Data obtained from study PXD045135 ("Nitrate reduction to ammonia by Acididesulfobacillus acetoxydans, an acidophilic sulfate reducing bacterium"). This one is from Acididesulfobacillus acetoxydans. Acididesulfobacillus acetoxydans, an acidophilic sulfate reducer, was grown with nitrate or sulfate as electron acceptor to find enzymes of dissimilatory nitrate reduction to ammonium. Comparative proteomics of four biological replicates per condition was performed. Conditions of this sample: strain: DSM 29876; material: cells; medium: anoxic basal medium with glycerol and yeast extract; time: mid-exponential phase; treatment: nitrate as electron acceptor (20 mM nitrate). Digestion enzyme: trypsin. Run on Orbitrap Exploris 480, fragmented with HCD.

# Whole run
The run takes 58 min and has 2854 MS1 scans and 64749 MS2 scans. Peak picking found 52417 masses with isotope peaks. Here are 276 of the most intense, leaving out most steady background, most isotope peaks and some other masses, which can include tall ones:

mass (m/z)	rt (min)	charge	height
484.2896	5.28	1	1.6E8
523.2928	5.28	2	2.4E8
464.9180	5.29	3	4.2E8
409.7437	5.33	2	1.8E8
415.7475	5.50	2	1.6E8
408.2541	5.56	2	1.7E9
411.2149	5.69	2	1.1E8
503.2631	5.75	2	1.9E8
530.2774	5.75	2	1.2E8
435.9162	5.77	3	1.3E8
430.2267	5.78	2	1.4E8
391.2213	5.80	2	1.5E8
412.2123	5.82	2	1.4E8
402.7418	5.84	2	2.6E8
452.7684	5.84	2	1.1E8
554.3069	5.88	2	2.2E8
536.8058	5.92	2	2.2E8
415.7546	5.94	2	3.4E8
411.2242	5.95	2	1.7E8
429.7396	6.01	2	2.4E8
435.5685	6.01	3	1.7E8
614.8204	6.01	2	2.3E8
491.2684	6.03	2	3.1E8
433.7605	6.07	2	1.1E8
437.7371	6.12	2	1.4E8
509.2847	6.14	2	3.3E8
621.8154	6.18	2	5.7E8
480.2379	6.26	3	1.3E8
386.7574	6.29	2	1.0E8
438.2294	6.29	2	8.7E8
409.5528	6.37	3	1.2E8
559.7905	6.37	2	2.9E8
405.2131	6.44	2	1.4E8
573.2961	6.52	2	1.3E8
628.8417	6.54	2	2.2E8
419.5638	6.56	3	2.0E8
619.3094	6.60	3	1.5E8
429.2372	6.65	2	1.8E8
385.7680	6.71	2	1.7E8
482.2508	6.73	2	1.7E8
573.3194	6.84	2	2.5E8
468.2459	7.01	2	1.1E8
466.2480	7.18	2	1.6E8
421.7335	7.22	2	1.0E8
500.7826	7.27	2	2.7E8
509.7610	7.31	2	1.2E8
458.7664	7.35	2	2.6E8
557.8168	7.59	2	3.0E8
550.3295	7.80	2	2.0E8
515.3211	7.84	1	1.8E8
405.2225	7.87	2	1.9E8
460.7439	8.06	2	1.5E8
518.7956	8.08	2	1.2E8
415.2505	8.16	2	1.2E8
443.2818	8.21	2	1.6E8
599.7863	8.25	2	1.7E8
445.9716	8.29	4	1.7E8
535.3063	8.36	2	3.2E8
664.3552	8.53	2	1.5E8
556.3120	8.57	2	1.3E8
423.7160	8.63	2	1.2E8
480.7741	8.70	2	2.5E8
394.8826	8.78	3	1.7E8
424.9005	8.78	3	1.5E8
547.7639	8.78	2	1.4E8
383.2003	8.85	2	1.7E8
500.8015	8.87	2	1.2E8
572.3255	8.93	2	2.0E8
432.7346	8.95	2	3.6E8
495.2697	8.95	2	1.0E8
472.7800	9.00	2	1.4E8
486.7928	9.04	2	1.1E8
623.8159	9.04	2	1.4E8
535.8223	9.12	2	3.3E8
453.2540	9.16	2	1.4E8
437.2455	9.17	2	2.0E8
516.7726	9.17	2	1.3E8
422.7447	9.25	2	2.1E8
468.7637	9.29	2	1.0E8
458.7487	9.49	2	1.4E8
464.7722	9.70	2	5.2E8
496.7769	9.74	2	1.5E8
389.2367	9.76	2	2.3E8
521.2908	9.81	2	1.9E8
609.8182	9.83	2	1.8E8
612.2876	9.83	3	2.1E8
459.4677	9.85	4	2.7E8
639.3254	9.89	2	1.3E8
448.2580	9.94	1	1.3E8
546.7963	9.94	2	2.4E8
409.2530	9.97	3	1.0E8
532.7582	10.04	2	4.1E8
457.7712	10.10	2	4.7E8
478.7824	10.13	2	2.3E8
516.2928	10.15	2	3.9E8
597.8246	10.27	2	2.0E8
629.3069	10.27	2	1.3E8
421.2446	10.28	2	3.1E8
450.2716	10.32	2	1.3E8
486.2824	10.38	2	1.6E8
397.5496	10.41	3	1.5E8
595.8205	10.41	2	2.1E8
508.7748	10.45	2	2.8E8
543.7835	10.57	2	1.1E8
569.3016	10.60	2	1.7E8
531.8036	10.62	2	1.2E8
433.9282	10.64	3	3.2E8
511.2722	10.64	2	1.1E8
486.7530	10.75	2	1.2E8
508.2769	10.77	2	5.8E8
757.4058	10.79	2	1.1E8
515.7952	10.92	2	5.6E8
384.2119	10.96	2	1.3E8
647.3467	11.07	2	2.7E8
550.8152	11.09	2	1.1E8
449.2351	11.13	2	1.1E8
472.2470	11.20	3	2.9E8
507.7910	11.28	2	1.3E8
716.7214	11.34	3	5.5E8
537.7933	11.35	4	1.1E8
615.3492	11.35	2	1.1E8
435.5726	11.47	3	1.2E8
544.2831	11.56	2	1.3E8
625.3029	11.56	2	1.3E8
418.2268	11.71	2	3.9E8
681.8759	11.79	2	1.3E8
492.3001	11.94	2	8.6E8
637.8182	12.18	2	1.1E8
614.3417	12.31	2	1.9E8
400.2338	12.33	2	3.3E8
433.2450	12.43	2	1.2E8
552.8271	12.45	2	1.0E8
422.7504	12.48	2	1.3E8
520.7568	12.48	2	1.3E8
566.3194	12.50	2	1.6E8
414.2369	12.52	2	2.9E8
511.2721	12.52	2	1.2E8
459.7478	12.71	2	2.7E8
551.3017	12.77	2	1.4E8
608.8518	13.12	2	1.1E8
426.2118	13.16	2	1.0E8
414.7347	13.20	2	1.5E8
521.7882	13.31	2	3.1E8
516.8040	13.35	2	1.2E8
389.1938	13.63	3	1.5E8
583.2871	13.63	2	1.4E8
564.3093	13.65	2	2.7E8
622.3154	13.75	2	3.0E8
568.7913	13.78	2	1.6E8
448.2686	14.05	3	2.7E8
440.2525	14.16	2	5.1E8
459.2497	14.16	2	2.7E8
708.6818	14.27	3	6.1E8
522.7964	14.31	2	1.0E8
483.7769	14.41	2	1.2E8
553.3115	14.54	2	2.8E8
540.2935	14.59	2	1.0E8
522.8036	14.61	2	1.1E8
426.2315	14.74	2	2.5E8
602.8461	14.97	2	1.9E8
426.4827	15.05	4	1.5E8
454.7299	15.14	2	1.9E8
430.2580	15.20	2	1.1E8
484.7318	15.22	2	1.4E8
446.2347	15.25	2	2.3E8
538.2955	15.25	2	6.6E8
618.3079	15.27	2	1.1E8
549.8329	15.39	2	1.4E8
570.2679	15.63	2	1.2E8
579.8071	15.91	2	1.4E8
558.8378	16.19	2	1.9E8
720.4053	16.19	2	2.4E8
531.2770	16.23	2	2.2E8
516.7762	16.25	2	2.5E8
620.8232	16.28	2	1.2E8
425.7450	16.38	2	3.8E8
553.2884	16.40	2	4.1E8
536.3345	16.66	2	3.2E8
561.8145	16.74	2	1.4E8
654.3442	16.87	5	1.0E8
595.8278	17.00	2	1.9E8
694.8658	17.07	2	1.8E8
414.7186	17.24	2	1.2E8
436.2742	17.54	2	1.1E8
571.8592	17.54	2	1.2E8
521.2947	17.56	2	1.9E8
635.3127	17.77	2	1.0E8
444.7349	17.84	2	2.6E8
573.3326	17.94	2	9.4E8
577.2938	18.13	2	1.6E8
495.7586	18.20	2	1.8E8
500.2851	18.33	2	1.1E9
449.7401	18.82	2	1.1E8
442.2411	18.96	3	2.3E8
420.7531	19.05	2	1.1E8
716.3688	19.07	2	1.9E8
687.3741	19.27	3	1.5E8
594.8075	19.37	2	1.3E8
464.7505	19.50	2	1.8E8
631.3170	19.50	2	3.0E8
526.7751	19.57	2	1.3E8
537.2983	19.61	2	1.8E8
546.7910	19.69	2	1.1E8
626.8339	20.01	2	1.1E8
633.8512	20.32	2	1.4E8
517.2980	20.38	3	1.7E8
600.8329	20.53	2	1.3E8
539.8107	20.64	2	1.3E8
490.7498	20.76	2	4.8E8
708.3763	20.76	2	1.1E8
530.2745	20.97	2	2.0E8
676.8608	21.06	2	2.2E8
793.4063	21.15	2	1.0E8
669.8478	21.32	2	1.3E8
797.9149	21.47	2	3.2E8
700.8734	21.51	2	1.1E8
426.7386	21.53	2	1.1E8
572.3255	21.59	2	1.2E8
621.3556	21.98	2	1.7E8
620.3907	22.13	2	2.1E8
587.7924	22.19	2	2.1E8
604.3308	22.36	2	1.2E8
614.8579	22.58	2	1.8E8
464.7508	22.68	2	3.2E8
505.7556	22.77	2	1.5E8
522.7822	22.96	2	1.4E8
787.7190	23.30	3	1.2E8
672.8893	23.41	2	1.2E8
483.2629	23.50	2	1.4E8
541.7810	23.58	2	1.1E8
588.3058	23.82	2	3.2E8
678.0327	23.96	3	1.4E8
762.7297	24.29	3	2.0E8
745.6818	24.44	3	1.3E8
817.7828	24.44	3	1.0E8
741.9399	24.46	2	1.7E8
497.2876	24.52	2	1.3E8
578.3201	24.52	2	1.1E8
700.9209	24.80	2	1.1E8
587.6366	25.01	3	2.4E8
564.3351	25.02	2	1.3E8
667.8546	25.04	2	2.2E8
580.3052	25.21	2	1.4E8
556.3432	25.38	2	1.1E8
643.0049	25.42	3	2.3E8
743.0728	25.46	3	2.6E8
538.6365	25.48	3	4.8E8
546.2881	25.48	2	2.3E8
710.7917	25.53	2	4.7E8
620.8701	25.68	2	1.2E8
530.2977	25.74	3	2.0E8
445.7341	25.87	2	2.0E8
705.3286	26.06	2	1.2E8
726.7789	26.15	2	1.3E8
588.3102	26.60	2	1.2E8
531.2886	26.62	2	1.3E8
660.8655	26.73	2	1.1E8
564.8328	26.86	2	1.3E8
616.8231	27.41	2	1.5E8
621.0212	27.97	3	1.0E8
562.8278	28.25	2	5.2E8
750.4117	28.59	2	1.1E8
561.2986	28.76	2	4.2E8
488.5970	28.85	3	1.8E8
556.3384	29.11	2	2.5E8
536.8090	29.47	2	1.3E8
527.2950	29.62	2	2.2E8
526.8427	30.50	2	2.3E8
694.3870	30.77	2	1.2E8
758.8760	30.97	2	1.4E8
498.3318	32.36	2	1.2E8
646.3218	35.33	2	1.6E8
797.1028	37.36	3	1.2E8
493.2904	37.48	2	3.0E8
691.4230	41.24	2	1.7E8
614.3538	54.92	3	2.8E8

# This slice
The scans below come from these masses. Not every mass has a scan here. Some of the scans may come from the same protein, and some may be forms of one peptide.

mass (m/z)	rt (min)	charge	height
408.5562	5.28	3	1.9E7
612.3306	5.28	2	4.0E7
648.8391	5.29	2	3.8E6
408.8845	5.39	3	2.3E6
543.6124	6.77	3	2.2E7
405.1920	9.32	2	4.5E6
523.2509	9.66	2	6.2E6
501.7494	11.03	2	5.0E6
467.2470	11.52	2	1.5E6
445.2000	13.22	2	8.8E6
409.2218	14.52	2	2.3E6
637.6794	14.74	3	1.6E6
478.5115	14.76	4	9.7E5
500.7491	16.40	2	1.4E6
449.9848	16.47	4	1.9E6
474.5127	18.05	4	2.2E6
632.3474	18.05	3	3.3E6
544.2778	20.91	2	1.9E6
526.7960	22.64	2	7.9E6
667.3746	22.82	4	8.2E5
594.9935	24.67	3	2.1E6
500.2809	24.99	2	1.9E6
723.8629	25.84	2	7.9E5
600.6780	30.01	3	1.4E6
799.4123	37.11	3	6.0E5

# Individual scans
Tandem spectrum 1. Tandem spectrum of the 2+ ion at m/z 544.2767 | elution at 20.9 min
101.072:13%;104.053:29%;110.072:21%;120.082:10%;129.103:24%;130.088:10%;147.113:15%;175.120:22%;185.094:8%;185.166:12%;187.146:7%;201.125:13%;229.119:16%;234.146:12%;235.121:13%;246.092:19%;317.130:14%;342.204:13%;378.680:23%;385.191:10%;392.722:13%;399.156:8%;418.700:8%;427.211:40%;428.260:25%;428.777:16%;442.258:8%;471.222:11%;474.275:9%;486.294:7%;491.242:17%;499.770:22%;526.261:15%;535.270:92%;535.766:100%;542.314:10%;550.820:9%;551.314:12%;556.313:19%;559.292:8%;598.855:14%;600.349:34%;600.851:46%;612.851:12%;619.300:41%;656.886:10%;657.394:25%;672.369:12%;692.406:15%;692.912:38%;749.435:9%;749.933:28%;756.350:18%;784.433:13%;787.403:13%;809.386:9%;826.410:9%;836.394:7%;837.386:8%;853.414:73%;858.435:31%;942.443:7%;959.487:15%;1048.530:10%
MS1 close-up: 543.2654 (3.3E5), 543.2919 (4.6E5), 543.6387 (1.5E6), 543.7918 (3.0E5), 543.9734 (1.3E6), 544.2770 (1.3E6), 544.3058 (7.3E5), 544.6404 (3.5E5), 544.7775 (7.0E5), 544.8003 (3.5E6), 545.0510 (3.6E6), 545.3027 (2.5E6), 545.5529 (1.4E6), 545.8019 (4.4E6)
Interpreted peaks: no assignments
Shortlist: no confident match

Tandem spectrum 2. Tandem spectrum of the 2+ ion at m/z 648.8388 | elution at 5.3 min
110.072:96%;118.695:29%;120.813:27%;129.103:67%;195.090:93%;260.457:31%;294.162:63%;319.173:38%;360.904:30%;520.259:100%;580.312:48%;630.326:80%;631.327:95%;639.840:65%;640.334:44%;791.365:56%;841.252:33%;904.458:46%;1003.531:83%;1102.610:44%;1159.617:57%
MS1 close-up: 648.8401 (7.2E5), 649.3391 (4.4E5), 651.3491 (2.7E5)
Interpreted peaks:
319.173 y3 +GSR
791.365 y7
904.458 y8 +L
1003.531 y9 +V
1102.610 y10 +V
1159.617 y11 +G
580.312 y11++
195.090 b2 +HG
294.162 b3 +V
639.840 p-H2O++
640.334 p-NH3++
110.072 imm. H
Shortlist:
1. HGVVLNKDDGSR | 0.99

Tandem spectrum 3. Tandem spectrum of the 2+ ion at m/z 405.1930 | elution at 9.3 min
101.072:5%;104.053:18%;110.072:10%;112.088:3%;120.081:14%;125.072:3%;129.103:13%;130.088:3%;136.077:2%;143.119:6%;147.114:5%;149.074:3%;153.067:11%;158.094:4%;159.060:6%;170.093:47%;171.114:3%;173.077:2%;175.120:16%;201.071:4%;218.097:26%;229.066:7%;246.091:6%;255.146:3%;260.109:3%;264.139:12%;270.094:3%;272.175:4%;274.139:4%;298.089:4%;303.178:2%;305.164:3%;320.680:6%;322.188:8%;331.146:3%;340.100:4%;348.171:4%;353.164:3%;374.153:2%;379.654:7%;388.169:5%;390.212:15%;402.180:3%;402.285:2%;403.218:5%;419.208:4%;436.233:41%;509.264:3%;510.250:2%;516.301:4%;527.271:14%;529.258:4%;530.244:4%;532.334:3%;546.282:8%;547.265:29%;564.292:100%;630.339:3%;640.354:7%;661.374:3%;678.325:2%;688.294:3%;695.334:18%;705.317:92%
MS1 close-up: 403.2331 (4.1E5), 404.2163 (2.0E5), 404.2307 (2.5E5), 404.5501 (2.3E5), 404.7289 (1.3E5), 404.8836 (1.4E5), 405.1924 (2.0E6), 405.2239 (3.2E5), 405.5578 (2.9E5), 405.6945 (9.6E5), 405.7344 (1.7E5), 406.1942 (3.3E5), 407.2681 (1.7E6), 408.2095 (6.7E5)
Interpreted peaks: no assignments
Shortlist: none found

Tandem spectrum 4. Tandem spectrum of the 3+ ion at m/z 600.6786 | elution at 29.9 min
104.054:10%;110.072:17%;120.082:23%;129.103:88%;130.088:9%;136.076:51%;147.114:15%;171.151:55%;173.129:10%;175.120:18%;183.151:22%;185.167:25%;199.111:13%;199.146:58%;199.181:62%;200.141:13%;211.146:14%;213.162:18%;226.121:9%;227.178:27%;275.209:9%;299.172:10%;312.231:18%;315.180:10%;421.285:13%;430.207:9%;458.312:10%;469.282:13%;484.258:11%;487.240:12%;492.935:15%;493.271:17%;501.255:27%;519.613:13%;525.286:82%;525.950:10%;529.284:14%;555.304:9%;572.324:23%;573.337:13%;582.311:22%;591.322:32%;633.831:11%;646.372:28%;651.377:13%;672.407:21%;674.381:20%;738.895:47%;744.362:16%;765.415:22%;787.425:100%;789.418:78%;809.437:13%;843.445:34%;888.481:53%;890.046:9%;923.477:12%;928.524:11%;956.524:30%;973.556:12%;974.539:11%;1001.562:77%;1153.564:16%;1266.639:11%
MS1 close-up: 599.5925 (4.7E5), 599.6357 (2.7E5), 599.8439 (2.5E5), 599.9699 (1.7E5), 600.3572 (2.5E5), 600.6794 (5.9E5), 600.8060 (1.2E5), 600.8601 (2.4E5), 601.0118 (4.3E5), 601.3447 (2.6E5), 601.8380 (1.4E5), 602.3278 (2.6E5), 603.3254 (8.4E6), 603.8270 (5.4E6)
Interpreted peaks: no assignments
Shortlist: no confident match
Seems to contain ions of: VVLVDTDIGLR [z=2] - y1 175.120, b2 199.146, b3 312.231, y4 458.312, y5 573.337, y6 674.381, y8 888.481, y9 1001.562

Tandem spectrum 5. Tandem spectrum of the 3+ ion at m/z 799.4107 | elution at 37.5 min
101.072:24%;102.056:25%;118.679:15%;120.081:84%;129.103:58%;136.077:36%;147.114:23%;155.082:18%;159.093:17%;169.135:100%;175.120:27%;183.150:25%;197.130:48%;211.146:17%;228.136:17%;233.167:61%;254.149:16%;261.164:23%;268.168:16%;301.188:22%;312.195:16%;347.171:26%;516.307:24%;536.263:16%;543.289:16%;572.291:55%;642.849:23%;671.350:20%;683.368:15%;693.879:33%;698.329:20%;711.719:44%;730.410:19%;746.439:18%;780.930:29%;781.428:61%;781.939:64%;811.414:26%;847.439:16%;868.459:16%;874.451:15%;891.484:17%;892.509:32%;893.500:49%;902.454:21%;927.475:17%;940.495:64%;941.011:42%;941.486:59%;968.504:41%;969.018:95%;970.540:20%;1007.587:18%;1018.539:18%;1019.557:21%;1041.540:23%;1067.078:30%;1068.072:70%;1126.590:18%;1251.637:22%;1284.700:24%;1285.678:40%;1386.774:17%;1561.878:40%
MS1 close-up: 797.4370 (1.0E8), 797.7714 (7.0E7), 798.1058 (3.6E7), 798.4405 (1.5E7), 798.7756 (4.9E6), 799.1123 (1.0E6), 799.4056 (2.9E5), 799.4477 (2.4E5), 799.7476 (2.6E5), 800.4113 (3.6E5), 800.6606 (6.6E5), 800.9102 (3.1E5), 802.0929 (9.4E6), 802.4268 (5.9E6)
Interpreted peaks: no assignments
Shortlist: unassigned

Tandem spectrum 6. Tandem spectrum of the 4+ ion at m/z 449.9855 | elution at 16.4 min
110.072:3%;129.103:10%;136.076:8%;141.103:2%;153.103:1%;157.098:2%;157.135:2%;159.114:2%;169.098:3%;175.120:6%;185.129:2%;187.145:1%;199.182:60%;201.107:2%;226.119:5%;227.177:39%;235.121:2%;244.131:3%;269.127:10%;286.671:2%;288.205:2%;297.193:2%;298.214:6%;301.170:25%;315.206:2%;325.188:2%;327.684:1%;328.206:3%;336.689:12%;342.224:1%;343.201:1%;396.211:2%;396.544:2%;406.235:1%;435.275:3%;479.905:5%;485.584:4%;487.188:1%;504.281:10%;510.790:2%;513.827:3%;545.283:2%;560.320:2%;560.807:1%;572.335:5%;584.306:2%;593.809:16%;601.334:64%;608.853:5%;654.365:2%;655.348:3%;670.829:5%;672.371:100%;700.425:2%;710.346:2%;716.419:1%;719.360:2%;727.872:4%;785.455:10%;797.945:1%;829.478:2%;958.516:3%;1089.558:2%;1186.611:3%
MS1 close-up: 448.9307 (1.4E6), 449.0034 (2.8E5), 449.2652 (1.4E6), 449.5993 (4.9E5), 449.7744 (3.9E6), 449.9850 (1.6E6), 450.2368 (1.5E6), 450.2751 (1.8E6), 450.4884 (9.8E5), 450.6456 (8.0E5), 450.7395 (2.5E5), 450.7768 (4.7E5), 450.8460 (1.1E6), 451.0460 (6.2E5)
Interpreted peaks: no assignments
Shortlist: no peptide assigned

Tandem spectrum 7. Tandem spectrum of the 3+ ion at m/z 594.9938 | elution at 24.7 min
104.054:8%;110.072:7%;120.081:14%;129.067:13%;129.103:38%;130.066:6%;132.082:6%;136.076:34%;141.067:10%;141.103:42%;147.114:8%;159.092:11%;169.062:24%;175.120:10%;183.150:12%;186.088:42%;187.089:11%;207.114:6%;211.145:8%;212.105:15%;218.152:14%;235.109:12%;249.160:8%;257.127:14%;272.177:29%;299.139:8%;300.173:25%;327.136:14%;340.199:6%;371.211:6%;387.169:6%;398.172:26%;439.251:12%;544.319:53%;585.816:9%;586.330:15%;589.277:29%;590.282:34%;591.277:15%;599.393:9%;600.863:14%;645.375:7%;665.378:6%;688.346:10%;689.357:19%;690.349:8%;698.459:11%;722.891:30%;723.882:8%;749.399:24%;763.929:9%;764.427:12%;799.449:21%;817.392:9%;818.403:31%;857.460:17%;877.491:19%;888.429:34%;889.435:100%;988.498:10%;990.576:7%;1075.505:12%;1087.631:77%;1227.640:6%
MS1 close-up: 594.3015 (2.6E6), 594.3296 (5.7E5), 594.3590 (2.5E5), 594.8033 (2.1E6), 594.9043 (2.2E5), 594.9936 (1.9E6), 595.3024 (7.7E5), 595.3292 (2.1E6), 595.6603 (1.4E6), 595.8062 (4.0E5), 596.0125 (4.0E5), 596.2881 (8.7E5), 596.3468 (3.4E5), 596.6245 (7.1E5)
Interpreted peaks:
175.120 y1 +R
272.177 y2 +P
586.330 y5 +SQV
749.399 y6 +Y
877.491 y7 +K
439.251 y7++
990.576 y8 +I
1087.631 y9 +P
544.319 y9++
600.863 y10++ +I
763.929 y12++ +YY
799.449 y13++ +A
186.088 b2 +GQ
257.127 b3 +A
169.062 b2-NH3
183.150 int IP-CO
207.114 int AY-CO
211.145 int IP
235.109 int AY
299.139 int YY-CO
327.136 int YY
398.172 int AYY
136.076 imm. Y
764.427 y12++ iso1
Shortlist:
1. GQAYYIPIKYSQVPR | 0.99
Probably co-isolated: IWAEVPMGER [z=2] - b2 300.173, b3 371.211, y5 589.277, y6 688.346, y7 817.392, y8 888.429

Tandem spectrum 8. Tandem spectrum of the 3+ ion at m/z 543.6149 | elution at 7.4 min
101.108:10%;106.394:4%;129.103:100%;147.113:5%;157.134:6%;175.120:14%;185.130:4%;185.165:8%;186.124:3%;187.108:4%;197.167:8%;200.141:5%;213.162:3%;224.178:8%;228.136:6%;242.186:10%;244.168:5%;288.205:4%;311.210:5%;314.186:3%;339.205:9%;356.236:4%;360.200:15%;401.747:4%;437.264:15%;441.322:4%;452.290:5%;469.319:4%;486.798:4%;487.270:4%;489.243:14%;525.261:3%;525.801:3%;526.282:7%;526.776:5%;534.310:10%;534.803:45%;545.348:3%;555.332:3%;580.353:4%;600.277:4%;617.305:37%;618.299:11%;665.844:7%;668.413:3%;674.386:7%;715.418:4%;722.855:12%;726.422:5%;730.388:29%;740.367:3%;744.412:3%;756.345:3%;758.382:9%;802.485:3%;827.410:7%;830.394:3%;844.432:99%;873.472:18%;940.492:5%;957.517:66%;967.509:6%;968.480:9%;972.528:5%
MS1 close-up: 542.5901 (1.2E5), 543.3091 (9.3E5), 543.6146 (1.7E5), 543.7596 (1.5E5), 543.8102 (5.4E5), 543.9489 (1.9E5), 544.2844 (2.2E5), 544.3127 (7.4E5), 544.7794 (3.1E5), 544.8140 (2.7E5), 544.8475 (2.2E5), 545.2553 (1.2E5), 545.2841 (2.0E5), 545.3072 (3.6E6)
Interpreted peaks:
147.113 y1 +K
617.305 y11++
665.844 y12++ +P
722.855 y13++ +N
758.382 y14++ +A
185.130 b2 +LA
129.103 y1-H2O
534.310 b5-H2O
157.134 a2
101.108 imm. K
Shortlist:
1. LANPRSEADEAAEKK | 0.90
Probably co-isolated: KLNLQEGQR [z=2] - y1 175.120, b2 242.186, y3 360.200, b4 469.319, y4 489.243, b6 726.422, y6 730.388, y7 844.432, y8 957.517

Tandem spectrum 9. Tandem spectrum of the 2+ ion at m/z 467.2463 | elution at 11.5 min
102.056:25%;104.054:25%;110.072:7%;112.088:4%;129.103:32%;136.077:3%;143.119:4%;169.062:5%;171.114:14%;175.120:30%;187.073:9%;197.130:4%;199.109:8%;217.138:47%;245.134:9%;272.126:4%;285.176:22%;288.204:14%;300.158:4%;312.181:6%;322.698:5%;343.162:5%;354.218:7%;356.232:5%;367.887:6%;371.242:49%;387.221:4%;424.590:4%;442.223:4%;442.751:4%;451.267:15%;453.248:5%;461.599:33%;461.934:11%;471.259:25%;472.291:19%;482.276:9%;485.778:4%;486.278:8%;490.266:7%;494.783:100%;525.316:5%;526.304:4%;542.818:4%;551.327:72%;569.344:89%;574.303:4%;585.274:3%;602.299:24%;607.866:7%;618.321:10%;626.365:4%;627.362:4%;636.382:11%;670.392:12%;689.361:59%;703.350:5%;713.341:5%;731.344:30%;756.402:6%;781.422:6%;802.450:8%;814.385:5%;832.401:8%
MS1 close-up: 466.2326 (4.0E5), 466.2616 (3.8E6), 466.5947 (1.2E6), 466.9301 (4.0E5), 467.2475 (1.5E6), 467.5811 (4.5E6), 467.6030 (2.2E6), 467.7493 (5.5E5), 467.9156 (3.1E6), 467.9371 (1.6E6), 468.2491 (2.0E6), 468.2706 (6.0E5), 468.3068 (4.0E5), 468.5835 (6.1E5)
Interpreted peaks:
175.120 y1 +R
288.204 y2 +L
490.266 y4 +SD
618.321 y5 +Q
689.361 y6 +A
802.450 y7 +I
245.134 b2 +MI
217.138 a2
104.054 imm. M
112.088 imm. R-NH3
Shortlist:
1. MIAQSDLR | 0.99
Probably co-isolated: KAGVDMETPTPVR [z=3] - b4 356.232, y3 371.242, b5 471.259, y4 472.291, y5 569.344, b6 602.299, y6 670.392, b7 731.344

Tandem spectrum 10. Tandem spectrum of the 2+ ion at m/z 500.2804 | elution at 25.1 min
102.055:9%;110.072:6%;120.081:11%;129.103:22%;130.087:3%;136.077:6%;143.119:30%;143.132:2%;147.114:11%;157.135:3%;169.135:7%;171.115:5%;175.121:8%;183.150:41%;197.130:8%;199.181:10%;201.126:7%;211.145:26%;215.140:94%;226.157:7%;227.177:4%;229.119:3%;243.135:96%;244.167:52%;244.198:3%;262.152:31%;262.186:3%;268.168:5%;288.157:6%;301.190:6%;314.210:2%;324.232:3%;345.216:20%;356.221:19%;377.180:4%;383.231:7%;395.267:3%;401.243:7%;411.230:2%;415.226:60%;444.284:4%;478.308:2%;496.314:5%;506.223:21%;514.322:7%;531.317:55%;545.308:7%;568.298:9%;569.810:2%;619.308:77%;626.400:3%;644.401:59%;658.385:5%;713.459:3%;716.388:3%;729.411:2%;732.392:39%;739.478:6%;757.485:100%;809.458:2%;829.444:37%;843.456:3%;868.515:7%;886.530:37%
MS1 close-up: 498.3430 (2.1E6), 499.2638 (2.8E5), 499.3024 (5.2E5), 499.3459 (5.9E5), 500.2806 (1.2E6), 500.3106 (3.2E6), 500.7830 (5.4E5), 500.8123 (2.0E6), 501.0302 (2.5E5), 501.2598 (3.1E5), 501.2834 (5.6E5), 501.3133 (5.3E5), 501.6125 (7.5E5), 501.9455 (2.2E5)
Interpreted peaks:
175.121 y1 +R
262.152 y2 +S
377.180 y3 +D
506.223 y4 +E
619.308 y5 +L
732.392 y6 +L
829.444 y7 +P
415.226 y7++
171.115 b2 +GL
268.168 b3 +P
143.119 a2
324.232 int LPL
568.298 int PLLED
102.055 imm. E
Shortlist:
1. GLPLLEDSR | 0.99
Probably co-isolated: LELLSVTPK [z=2] - y1 147.114, b2 243.135, y2 244.167, y3 345.216, b3 356.221, y4 444.284, y5 531.317, y6 644.401, y7 757.485, y8 886.530

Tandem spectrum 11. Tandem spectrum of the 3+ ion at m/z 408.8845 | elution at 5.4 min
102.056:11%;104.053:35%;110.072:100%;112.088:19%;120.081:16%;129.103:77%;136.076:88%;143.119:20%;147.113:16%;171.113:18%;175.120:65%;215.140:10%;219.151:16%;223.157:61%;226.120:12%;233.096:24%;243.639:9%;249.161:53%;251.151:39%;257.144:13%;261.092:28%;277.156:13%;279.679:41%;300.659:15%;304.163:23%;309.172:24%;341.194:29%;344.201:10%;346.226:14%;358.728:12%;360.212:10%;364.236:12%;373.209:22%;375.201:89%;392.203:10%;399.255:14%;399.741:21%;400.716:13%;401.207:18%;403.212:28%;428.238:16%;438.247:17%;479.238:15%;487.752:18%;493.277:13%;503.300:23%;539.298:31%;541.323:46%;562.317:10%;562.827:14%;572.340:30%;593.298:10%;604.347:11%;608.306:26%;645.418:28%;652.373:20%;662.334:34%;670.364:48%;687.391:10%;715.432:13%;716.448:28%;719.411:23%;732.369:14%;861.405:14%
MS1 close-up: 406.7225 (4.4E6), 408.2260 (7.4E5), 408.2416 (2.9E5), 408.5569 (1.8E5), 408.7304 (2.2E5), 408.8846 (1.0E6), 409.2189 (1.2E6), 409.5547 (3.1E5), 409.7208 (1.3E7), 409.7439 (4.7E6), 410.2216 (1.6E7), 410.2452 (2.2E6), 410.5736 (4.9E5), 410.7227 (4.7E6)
Interpreted peaks:
175.120 y1 +R
304.163 y2 +E
375.201 y3 +A
503.300 y4 +K
309.172 y5++ +N
732.369 y6 +N[Deamidated]
861.405 y7 +E
487.752 y8++ +L
251.151 b2 +HI
364.236 b3 +L
493.277 b4 +E
608.306 b5 +N[Deamidated]
243.639 y4-NH3++
300.659 y5-NH3++
479.238 y8-NH3++
346.226 b3-H2O
223.157 a2
403.212 p-NH3+++
102.056 imm. E
110.072 imm. H
112.088 imm. R-NH3
Shortlist:
1. HILEN[Deamidated]NKAER | 0.95

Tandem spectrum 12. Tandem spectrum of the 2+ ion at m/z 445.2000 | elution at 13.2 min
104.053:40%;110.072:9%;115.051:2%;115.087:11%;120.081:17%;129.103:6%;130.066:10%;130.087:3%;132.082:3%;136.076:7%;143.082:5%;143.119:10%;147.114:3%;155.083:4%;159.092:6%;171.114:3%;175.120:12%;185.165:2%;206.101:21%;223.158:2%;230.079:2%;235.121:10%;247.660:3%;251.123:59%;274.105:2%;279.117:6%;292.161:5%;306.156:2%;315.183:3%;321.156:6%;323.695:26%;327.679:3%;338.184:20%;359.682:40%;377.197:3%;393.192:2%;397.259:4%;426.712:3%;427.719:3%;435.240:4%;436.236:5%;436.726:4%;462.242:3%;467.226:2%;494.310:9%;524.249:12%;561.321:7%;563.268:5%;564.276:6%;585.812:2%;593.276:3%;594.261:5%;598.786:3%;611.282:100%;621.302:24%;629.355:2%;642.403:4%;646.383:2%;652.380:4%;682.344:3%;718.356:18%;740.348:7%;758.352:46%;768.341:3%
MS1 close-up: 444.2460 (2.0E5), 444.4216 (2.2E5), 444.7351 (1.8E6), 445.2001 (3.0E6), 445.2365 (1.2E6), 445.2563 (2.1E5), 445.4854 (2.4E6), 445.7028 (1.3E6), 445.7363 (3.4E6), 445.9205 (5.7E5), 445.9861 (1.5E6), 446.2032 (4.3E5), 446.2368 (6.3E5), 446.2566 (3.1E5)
Interpreted peaks:
175.120 y1 +R
338.184 y2 +Y
467.226 y3 +E
524.249 y4 +G
611.282 y5 +S
758.352 y6 +F
279.117 b2 +MF
321.156 y2-NH3
593.276 y5-H2O
251.123 a2
274.105 int SGE
104.053 imm. M
120.081 imm. F
136.076 imm. Y
Shortlist:
1. MFSGEYR | 0.99
Probably co-isolated: GLPGEYPR [z=2] - b2 171.114, y3 435.240, y4 564.276, y5 621.302, y6 718.356

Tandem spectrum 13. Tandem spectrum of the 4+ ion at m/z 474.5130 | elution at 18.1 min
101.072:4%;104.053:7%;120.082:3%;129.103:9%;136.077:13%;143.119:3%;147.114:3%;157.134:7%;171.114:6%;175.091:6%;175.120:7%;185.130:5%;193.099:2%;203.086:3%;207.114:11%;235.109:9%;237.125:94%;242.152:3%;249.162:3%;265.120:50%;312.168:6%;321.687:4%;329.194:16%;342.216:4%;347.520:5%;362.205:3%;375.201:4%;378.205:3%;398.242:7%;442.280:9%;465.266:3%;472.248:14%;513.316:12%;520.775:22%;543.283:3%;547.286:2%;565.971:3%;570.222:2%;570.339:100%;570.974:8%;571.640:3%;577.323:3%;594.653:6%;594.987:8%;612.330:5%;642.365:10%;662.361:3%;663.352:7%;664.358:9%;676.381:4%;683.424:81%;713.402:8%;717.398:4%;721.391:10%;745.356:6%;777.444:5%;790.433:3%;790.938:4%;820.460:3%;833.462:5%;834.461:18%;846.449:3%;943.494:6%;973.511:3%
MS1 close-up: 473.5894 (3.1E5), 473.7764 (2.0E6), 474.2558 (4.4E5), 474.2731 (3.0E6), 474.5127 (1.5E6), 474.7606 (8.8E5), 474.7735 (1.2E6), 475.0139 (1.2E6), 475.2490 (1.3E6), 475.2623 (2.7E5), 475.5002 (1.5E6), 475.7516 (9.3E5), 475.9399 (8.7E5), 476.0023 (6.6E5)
Interpreted peaks:
175.120 y1 +R
375.201 y3 +AE
973.511 y8
612.330 y10++ +HI
676.381 y11++ +K
790.433 y13++ +EV
570.974 y14+++ +M
594.653 y15+++ +A
185.130 b2 +LA
717.398 y12-NH3++
157.134 a2
104.053 imm. M
594.987 y15+++ iso1
790.938 y13++ iso1
Shortlist:
1. LAMEVKHILENNKAER | 0.90
Probably co-isolated: TYIGALPGR [z=2] - b2 265.120, y3 329.194, b3 378.205, y4 442.280, y5 513.316, y6 570.339, y7 683.424

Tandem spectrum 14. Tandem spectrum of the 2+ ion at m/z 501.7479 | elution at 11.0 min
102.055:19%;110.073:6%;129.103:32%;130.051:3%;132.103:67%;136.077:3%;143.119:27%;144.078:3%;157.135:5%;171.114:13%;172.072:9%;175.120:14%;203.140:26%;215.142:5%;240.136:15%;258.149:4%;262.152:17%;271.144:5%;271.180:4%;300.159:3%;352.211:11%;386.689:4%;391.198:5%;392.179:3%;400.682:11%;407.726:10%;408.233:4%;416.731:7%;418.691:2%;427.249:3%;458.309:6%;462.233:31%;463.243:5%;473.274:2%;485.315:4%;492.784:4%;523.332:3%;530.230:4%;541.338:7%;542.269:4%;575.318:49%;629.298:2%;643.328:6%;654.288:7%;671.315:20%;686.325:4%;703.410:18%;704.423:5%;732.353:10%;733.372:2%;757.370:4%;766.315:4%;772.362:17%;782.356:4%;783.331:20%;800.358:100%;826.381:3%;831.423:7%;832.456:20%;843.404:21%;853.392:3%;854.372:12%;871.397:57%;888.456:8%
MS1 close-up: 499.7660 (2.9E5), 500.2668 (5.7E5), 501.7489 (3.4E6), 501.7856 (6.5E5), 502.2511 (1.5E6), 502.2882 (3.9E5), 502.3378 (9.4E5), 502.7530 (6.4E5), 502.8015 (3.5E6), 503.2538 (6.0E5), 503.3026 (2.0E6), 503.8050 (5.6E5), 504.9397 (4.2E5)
Interpreted peaks:
132.103 y1 +L
203.140 y2 +A
732.353 y6
831.423 y7 +V
888.456 y8 +G
172.072 b2 +NG
271.144 b3 +V
427.249 b4 +R
542.269 b5 +D
671.315 b6 +E
800.358 b7 +E
400.682 b7++
871.397 b8 +A
654.288 b6-NH3
782.356 b7-H2O
783.331 b7-NH3
853.392 b8-H2O
854.372 b8-NH3
144.078 a2
772.362 a7
843.404 a8
102.055 imm. E
Shortlist:
1. NGVRDEEAL | 0.99
Probably co-isolated: GLEKLAESR [z=2] - b2 171.114, y1 175.120, y2 262.152, b3 300.159, y3 391.198, y4 462.233, b5 541.338, y5 575.318, y6 703.410, y7 832.456

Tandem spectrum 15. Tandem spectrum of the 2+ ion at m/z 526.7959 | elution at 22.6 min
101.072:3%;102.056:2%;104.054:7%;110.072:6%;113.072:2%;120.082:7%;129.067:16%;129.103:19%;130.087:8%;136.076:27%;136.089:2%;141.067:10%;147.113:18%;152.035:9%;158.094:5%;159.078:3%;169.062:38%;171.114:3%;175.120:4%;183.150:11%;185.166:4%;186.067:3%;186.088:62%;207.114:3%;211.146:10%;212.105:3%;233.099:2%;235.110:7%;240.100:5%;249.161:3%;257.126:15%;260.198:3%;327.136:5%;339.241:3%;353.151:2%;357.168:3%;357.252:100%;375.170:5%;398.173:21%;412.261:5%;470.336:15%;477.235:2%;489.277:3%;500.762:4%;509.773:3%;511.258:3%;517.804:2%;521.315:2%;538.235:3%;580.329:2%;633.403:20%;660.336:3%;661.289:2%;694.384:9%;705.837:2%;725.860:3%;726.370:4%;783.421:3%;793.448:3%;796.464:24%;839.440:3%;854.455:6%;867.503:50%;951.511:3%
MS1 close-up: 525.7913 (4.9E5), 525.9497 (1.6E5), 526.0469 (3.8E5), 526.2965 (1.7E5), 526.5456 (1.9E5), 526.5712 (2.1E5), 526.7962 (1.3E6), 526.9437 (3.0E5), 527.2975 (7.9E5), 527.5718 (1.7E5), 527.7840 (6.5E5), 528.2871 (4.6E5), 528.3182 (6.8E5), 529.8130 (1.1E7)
Compared with scan 7, this peptide measures about 730.38 Da lighter. The peaks in common include scan 7's b2 and b3. Moved by the same mass: scan 7's y7 to 147.113 (y1 here), y8 to 260.198 (y2 here), y9 to 357.252 (y3 here).
Interpreted peaks:
147.113 y1 +K
260.198 y2 +I
357.252 y3 +P
470.336 y4 +I
633.403 y5 +Y
796.464 y6 +Y
867.503 y7 +A
186.088 b2 +GQ
257.126 b3 +A
129.103 y1-H2O
130.087 y1-NH3
339.241 y3-H2O
169.062 b2-NH3
240.100 b3-NH3
158.094 a2
183.150 int IP-CO
207.114 int AY-CO
211.146 int IP
235.110 int AY
327.136 int YY
398.173 int AYY
511.258 int AYYI
101.072 imm. Q
136.076 imm. Y
Shortlist:
1. GQAYYIPIK | 0.99

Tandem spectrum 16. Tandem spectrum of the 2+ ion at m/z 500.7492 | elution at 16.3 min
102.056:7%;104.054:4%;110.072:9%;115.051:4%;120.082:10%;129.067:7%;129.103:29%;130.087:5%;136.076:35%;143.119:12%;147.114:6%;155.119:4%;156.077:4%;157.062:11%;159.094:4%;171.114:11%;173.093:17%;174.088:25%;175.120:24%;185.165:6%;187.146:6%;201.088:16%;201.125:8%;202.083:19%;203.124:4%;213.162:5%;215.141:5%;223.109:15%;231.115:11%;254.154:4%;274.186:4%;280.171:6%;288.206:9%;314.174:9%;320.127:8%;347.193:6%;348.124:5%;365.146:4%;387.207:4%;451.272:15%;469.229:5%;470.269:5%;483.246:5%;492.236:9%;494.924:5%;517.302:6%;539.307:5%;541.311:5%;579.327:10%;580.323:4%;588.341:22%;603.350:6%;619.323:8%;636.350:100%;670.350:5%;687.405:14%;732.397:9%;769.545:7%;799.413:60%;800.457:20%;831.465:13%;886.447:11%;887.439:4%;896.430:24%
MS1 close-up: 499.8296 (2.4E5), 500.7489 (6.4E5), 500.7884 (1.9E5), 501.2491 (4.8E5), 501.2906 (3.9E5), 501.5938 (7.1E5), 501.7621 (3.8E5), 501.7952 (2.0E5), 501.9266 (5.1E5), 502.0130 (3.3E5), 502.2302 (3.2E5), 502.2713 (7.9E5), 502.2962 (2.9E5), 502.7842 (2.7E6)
Interpreted peaks:
175.120 y1 +R
288.206 y2 +L
451.272 y3 +Y
579.327 y4 +Q
636.350 y5 +G
799.413 y6 +Y
886.447 y7 +S
202.083 b2 +NS
365.146 b3 +Y
619.323 y5-NH3
348.124 b3-NH3
174.088 a2
492.236 p-NH3++
136.076 imm. Y
Shortlist:
1. NSYGQYLR | 0.99

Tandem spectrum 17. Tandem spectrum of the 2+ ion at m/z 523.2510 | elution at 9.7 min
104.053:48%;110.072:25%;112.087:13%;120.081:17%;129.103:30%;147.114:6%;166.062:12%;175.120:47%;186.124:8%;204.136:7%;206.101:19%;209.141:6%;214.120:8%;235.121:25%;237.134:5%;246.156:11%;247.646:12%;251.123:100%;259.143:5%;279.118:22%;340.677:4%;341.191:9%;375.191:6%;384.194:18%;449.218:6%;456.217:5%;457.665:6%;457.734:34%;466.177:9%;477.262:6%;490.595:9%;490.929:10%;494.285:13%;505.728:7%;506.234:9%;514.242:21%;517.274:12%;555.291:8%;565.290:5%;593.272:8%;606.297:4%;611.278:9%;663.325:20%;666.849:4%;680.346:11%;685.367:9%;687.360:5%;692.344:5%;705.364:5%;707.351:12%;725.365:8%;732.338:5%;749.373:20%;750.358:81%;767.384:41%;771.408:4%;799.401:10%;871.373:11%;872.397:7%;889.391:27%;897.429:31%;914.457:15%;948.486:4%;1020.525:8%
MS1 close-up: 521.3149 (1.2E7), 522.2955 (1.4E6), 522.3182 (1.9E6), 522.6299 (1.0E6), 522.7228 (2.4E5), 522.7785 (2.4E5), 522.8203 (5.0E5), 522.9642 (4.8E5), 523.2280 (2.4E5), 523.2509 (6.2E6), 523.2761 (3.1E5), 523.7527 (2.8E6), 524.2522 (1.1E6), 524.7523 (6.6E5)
Against scan 12, this peptide measures about 156.10 Da heavier. Shared peaks include that scan's b2 and y1. Shifted by that mass: scan 12's y2 to 494.285 (y3 here), y4 to 680.346 (y5 here), y5 to 767.384 (y6 here), y6 to 914.457 (y7 here).
Interpreted peaks:
175.120 y1 +R
494.285 y3 +YR
680.346 y5 +GE
340.677 y5++
767.384 y6 +S
384.194 y6++
914.457 y7 +F
457.734 y7++
279.118 b2 +MF
871.373 b7
477.262 y3-NH3
606.297 y4-NH3
663.325 y5-NH3
749.373 y6-H2O
750.358 y6-NH3
375.191 y6-H2O++
897.429 y7-NH3
449.218 y7-NH3++
251.123 a2
514.242 p-H2O++
506.234 int GEYR
104.053 imm. M
112.087 imm. R-NH3
120.081 imm. F
Shortlist:
1. MFSGEYRR | 0.95

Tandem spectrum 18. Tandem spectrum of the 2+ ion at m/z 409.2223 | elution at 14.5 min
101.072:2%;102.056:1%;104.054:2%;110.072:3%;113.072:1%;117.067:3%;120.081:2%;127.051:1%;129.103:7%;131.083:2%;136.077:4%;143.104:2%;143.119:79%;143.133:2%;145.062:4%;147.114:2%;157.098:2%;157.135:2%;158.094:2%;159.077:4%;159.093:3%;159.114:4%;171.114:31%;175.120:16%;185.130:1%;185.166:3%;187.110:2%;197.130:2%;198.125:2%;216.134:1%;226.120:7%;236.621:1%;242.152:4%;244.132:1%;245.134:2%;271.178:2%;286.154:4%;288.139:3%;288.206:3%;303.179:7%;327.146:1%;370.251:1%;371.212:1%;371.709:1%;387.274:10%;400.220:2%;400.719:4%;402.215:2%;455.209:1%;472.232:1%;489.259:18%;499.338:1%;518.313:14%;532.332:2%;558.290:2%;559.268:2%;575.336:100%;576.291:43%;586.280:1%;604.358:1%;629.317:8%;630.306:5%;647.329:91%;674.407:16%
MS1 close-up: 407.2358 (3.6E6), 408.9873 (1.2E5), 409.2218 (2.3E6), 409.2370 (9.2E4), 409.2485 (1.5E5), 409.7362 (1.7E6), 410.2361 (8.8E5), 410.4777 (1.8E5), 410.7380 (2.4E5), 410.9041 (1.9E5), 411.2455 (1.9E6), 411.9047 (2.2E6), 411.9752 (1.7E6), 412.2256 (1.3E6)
Interpreted peaks:
175.120 y1 +R
303.179 y2 +Q
489.259 y3 +W
576.291 y4 +S
647.329 y5 +A
171.114 b2 +GL
242.152 b3 +A
158.094 y1-NH3
286.154 y2-NH3
472.232 y3-NH3
559.268 y4-NH3
629.317 y5-H2O
630.306 y5-NH3
371.709 y6-H2O++
143.119 a2
400.220 p-H2O++
131.083 int AS-CO
157.135 int LA-CO
159.077 int AS
185.130 int LA
101.072 imm. Q
159.093 imm. W
Shortlist:
1. GLASWQR | 0.99
Probably co-isolated: GSVGMVIR [z=2] - b2 145.062, b3 244.132, y2 288.206, y3 387.274, y4 518.313, y5 575.336, y6 674.407

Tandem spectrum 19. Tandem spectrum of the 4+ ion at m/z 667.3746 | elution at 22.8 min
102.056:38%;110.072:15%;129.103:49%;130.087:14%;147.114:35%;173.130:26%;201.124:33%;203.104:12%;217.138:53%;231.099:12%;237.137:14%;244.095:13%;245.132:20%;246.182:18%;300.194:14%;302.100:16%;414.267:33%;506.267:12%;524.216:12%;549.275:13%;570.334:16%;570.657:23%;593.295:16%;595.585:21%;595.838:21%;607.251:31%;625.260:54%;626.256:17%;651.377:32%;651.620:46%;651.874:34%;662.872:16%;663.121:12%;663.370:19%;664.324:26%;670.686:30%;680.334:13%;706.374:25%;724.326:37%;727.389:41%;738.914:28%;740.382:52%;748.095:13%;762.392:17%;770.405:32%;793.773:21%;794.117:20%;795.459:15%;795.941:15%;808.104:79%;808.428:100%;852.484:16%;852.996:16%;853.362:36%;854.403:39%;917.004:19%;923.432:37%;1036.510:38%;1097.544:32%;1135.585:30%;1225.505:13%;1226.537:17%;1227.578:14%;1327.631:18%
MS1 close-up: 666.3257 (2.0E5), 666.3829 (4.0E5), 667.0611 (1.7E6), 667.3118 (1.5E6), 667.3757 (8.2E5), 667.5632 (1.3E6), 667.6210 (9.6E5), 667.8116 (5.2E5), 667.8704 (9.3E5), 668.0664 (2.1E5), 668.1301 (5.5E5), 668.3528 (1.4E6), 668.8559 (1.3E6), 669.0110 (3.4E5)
Interpreted peaks:
147.114 y1 +K
246.182 y2 +V
593.295 y5 +AM[Oxidation]E
706.374 y6 +L
595.838 y10++
748.095 y19+++
793.773 y20+++ +H
595.585 y20++++
738.914 b13++
795.459 b14++ +I
852.484 b15++ +N
917.004 b16++ +E
129.103 y1-H2O
130.087 y1-NH3
1135.585 b10-H2O
651.377 p-CH4SO++++
662.872 p-H2O++++
663.121 p-NH3++++
102.056 imm. E
110.072 imm. H
663.370 p-NH3++++ iso1
Shortlist:
1. STVHKDVTERLPLINEKLAM[Oxidation]EVK | 0.90
Probably co-isolated: VHDGDTVEAGDELTEGSVNPHDMLK [z=4] - b2 237.137, y4 506.267, b5 524.216, b6 625.260, b7 724.326, y6 740.382, y10 1097.544, b12 1225.505, y12 1327.631

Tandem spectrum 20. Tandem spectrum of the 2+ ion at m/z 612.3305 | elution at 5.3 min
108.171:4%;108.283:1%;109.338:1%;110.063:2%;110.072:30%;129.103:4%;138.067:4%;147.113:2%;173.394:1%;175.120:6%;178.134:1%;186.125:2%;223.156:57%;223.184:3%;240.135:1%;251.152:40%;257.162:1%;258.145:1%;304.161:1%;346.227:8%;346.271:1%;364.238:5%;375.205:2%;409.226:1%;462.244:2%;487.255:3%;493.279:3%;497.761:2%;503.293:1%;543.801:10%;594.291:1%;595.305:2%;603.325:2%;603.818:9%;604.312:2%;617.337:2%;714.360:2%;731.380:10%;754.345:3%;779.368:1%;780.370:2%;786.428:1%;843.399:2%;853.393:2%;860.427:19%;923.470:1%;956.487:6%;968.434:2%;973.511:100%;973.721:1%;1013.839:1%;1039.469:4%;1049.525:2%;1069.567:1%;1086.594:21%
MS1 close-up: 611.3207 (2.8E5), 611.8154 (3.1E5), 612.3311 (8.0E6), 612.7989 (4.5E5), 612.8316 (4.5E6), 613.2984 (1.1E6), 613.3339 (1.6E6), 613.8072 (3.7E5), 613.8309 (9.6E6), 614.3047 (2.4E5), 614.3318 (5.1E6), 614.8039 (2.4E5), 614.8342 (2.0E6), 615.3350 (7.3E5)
Compared with scan 11, the neutral mass is about 0.99 Da lighter. Recurring here: scan 11's b2, b3, b4, y1, y2, y3 and y4. Shifted by that mass, divided by the ion's charge: that scan's y6 to 731.380, y7 to 860.427, y8++ to 487.255.
Interpreted peaks:
175.120 y1 +R
304.161 y2 +E
375.205 y3 +A
503.293 y4 +K
617.337 y5 +N
731.380 y6 +N
860.427 y7 +E
973.511 y8 +L
487.255 y8++
1086.594 y9 +I
543.801 y9++
251.152 b2 +HI
364.238 b3 +L
493.279 b4 +E
1049.525 b9
714.360 y6-NH3
843.399 y7-NH3
956.487 y8-NH3
1069.567 y9-NH3
346.227 b3-H2O
223.156 a2
603.325 p-H2O++
603.818 p-NH3++
110.072 imm. H
Shortlist:
1. HILENNKAER | 0.99

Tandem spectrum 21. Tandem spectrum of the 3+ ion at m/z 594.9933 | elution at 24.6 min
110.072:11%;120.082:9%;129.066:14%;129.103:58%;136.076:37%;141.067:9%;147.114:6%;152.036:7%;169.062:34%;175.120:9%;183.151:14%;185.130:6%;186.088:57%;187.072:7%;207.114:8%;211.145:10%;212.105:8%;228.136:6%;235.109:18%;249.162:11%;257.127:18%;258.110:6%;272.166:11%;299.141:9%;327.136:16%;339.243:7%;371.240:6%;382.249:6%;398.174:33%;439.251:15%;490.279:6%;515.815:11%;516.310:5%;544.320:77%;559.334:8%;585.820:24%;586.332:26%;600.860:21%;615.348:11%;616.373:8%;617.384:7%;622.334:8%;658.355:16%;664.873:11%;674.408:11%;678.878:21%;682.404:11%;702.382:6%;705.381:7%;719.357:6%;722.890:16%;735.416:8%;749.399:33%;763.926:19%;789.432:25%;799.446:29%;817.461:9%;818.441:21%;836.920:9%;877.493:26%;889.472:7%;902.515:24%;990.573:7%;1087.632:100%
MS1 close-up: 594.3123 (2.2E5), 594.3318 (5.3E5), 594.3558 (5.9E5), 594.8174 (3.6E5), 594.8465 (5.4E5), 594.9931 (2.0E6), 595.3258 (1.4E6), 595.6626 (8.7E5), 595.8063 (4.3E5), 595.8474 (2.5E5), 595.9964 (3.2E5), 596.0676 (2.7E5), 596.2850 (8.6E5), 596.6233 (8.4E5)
The same precursor as scan 7 and at about the same time. Recurring here: scan 7's y7, y7++, y8, y9, y9++, y10++, y12++ and y13++.
Interpreted peaks:
175.120 y1 +R
371.240 y3 +VP
586.332 y5 +SQ
749.399 y6 +Y
877.493 y7 +K
439.251 y7++
990.573 y8 +I
1087.632 y9 +P
544.320 y9++
600.860 y10++ +I
763.926 y12++ +YY
799.446 y13++ +A
186.088 b2 +GQ
257.127 b3 +A
169.062 b2-NH3
183.151 int IP-CO
207.114 int AY-CO
211.145 int IP
228.136 int QV
235.109 int AY
299.141 int YY-CO
327.136 int YY
339.243 int PIK
398.174 int AYY
136.076 imm. Y
Shortlist:
1. GQAYYIPIKYSQVPR | 0.99

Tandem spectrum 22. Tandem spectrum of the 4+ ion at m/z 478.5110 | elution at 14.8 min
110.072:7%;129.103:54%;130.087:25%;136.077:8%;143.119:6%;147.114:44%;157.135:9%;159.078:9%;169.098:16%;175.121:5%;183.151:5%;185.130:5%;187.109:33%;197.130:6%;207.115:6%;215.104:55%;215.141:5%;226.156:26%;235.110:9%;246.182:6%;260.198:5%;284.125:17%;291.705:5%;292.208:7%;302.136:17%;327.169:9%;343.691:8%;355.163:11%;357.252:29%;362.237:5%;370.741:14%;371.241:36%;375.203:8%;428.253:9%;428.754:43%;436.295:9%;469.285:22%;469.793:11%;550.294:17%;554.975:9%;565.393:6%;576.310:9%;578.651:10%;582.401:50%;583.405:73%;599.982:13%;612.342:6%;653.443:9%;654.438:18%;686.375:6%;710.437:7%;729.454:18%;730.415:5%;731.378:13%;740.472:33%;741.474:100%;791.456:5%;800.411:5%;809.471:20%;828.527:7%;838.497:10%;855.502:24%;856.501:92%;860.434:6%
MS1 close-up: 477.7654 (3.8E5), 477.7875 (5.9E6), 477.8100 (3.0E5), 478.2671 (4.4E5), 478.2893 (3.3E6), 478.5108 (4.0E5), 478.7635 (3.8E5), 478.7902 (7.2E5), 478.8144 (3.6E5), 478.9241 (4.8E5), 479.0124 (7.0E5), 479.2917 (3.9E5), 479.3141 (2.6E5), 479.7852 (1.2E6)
Against scan 13, the neutral mass is about 15.99 Da heavier. Recurring here: that scan's b2, y1, y3 and y10++. Shifted by that mass, divided by the ion's charge: that scan's y14+++ to 576.310, y15+++ to 599.982.
Interpreted peaks:
175.121 y1 +R
375.203 y3 +AE
731.378 y6 +NNK
860.434 y7 +E
612.342 y10++ +HIL
576.310 y14+++
599.982 y15+++ +A
185.130 b2 +LA
157.135 a2
110.072 imm. H
Shortlist:
1. LAM[Oxidation]EVKHILENNKAER | 0.90

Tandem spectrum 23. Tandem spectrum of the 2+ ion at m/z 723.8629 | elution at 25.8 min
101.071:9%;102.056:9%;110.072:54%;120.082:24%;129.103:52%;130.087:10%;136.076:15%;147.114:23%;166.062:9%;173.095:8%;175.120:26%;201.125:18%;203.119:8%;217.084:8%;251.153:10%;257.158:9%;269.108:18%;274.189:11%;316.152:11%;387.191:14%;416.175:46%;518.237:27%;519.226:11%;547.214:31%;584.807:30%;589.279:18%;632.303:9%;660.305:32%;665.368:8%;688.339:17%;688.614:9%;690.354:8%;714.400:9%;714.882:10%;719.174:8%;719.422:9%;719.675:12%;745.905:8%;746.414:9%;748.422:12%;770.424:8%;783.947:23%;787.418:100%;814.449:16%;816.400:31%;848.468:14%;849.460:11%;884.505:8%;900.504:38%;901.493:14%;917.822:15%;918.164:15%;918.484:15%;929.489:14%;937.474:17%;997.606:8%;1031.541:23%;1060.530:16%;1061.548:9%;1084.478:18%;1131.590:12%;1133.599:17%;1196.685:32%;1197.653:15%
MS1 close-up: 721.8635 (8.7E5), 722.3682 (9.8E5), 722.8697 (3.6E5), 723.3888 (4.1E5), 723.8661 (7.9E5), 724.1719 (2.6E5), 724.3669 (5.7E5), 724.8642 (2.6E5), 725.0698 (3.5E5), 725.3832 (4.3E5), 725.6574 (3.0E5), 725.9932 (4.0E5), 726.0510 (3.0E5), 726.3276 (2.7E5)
Interpreted peaks:
175.120 y1 +R
589.279 y5
688.339 y6 +V
816.400 y7 +Q
1060.530 y9 +MI
1131.590 y10 +A
217.084 b2 +TD
316.152 b3 +V
387.191 b4 +A
518.237 b5 +M
929.489 b9
901.493 a9
101.071 imm. Q
Shortlist:
1. TDVAMIQVAPMDR | 0.99

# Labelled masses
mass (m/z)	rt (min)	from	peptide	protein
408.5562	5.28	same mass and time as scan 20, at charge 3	HILENNKAER	Sporulation transcriptional regulator SpoIIID (A0A8S0X326)
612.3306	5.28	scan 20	HILENNKAER	Sporulation transcriptional regulator SpoIIID (A0A8S0X326)
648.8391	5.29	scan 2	HGVVLNKDDGSR	4Fe-4S binding domain protein (A0A8S0VW55)
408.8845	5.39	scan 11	HILEN[Deamidated]NKAER	Sporulation transcriptional regulator SpoIIID (A0A8S0X326)
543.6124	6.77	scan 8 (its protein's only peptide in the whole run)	LANPRSEADEAAEKK	ABC transporter (A0A8S0W657) (rests on one peptide)
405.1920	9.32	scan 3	not assigned	-
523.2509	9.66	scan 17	MFSGEYRR	Probable butyrate:acetyl-CoA coenzyme A-transferase (A0A8S0WH28)
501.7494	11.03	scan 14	NGVRDEEAL	Nitrogen regulatory protein P-II (A0A8S0W7G4)
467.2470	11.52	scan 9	MIAQSDLR	Probable butyrate:acetyl-CoA coenzyme A-transferase (A0A8S0WH28)
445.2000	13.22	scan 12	MFSGEYR	Probable butyrate:acetyl-CoA coenzyme A-transferase (A0A8S0WH28)
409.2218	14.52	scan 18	GLASWQR	Probable butyrate:acetyl-CoA coenzyme A-transferase (A0A8S0WH28)
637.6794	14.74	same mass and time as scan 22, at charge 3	LAM[Oxidation]EVKHILENNKAER	Sporulation transcriptional regulator SpoIIID (A0A8S0X326)
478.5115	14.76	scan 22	LAM[Oxidation]EVKHILENNKAER	Sporulation transcriptional regulator SpoIIID (A0A8S0X326)
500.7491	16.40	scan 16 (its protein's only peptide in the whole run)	NSYGQYLR	Glucose-1-phosphate thymidylyltransferase (A0A8S0Y4L8) (rests on one peptide)
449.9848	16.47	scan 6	not assigned	-
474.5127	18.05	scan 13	LAMEVKHILENNKAER	Sporulation transcriptional regulator SpoIIID (A0A8S0X326)
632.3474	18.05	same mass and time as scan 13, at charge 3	LAMEVKHILENNKAER	Sporulation transcriptional regulator SpoIIID (A0A8S0X326)
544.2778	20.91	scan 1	not assigned	-
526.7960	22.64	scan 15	GQAYYIPIK	Probable butyrate:acetyl-CoA coenzyme A-transferase (A0A8S0WH28)
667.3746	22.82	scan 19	STVHKDVTERLPLINEKLAM[Oxidation]EVK	Sporulation transcriptional regulator SpoIIID (A0A8S0X326)
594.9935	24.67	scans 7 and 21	GQAYYIPIKYSQVPR	Probable butyrate:acetyl-CoA coenzyme A-transferase (A0A8S0WH28)
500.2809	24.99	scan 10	GLPLLEDSR	4Fe-4S binding domain protein (A0A8S0VW55)
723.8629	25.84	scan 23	TDVAMIQVAPMDR	Probable butyrate:acetyl-CoA coenzyme A-transferase (A0A8S0WH28)
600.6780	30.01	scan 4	not assigned	-
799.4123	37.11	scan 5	not assigned	-

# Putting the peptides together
- Scans 2 and 10: 2 peptides of 4Fe-4S binding domain protein (DEACI_1026, A0A8S0VW55). These scans cover residues 216-227 and 257-265 of its 288 residues.
- Scans 7, 9, 12, 15, 17, 18, 21 and 23: 7 peptides of Probable butyrate:acetyl-CoA coenzyme A-transferase (DEACI_2849, A0A8S0WH28). These scans cover residues 1-8, 93-107, 115-127, 228-235 and 406-412 of its 444 residues.
- Scans 11, 13, 19, 20 and 22: 3 peptides of Sporulation transcriptional regulator SpoIIID (DEACI_0347, A0A8S0X326). These scans cover residues 35-67 of its 82 residues.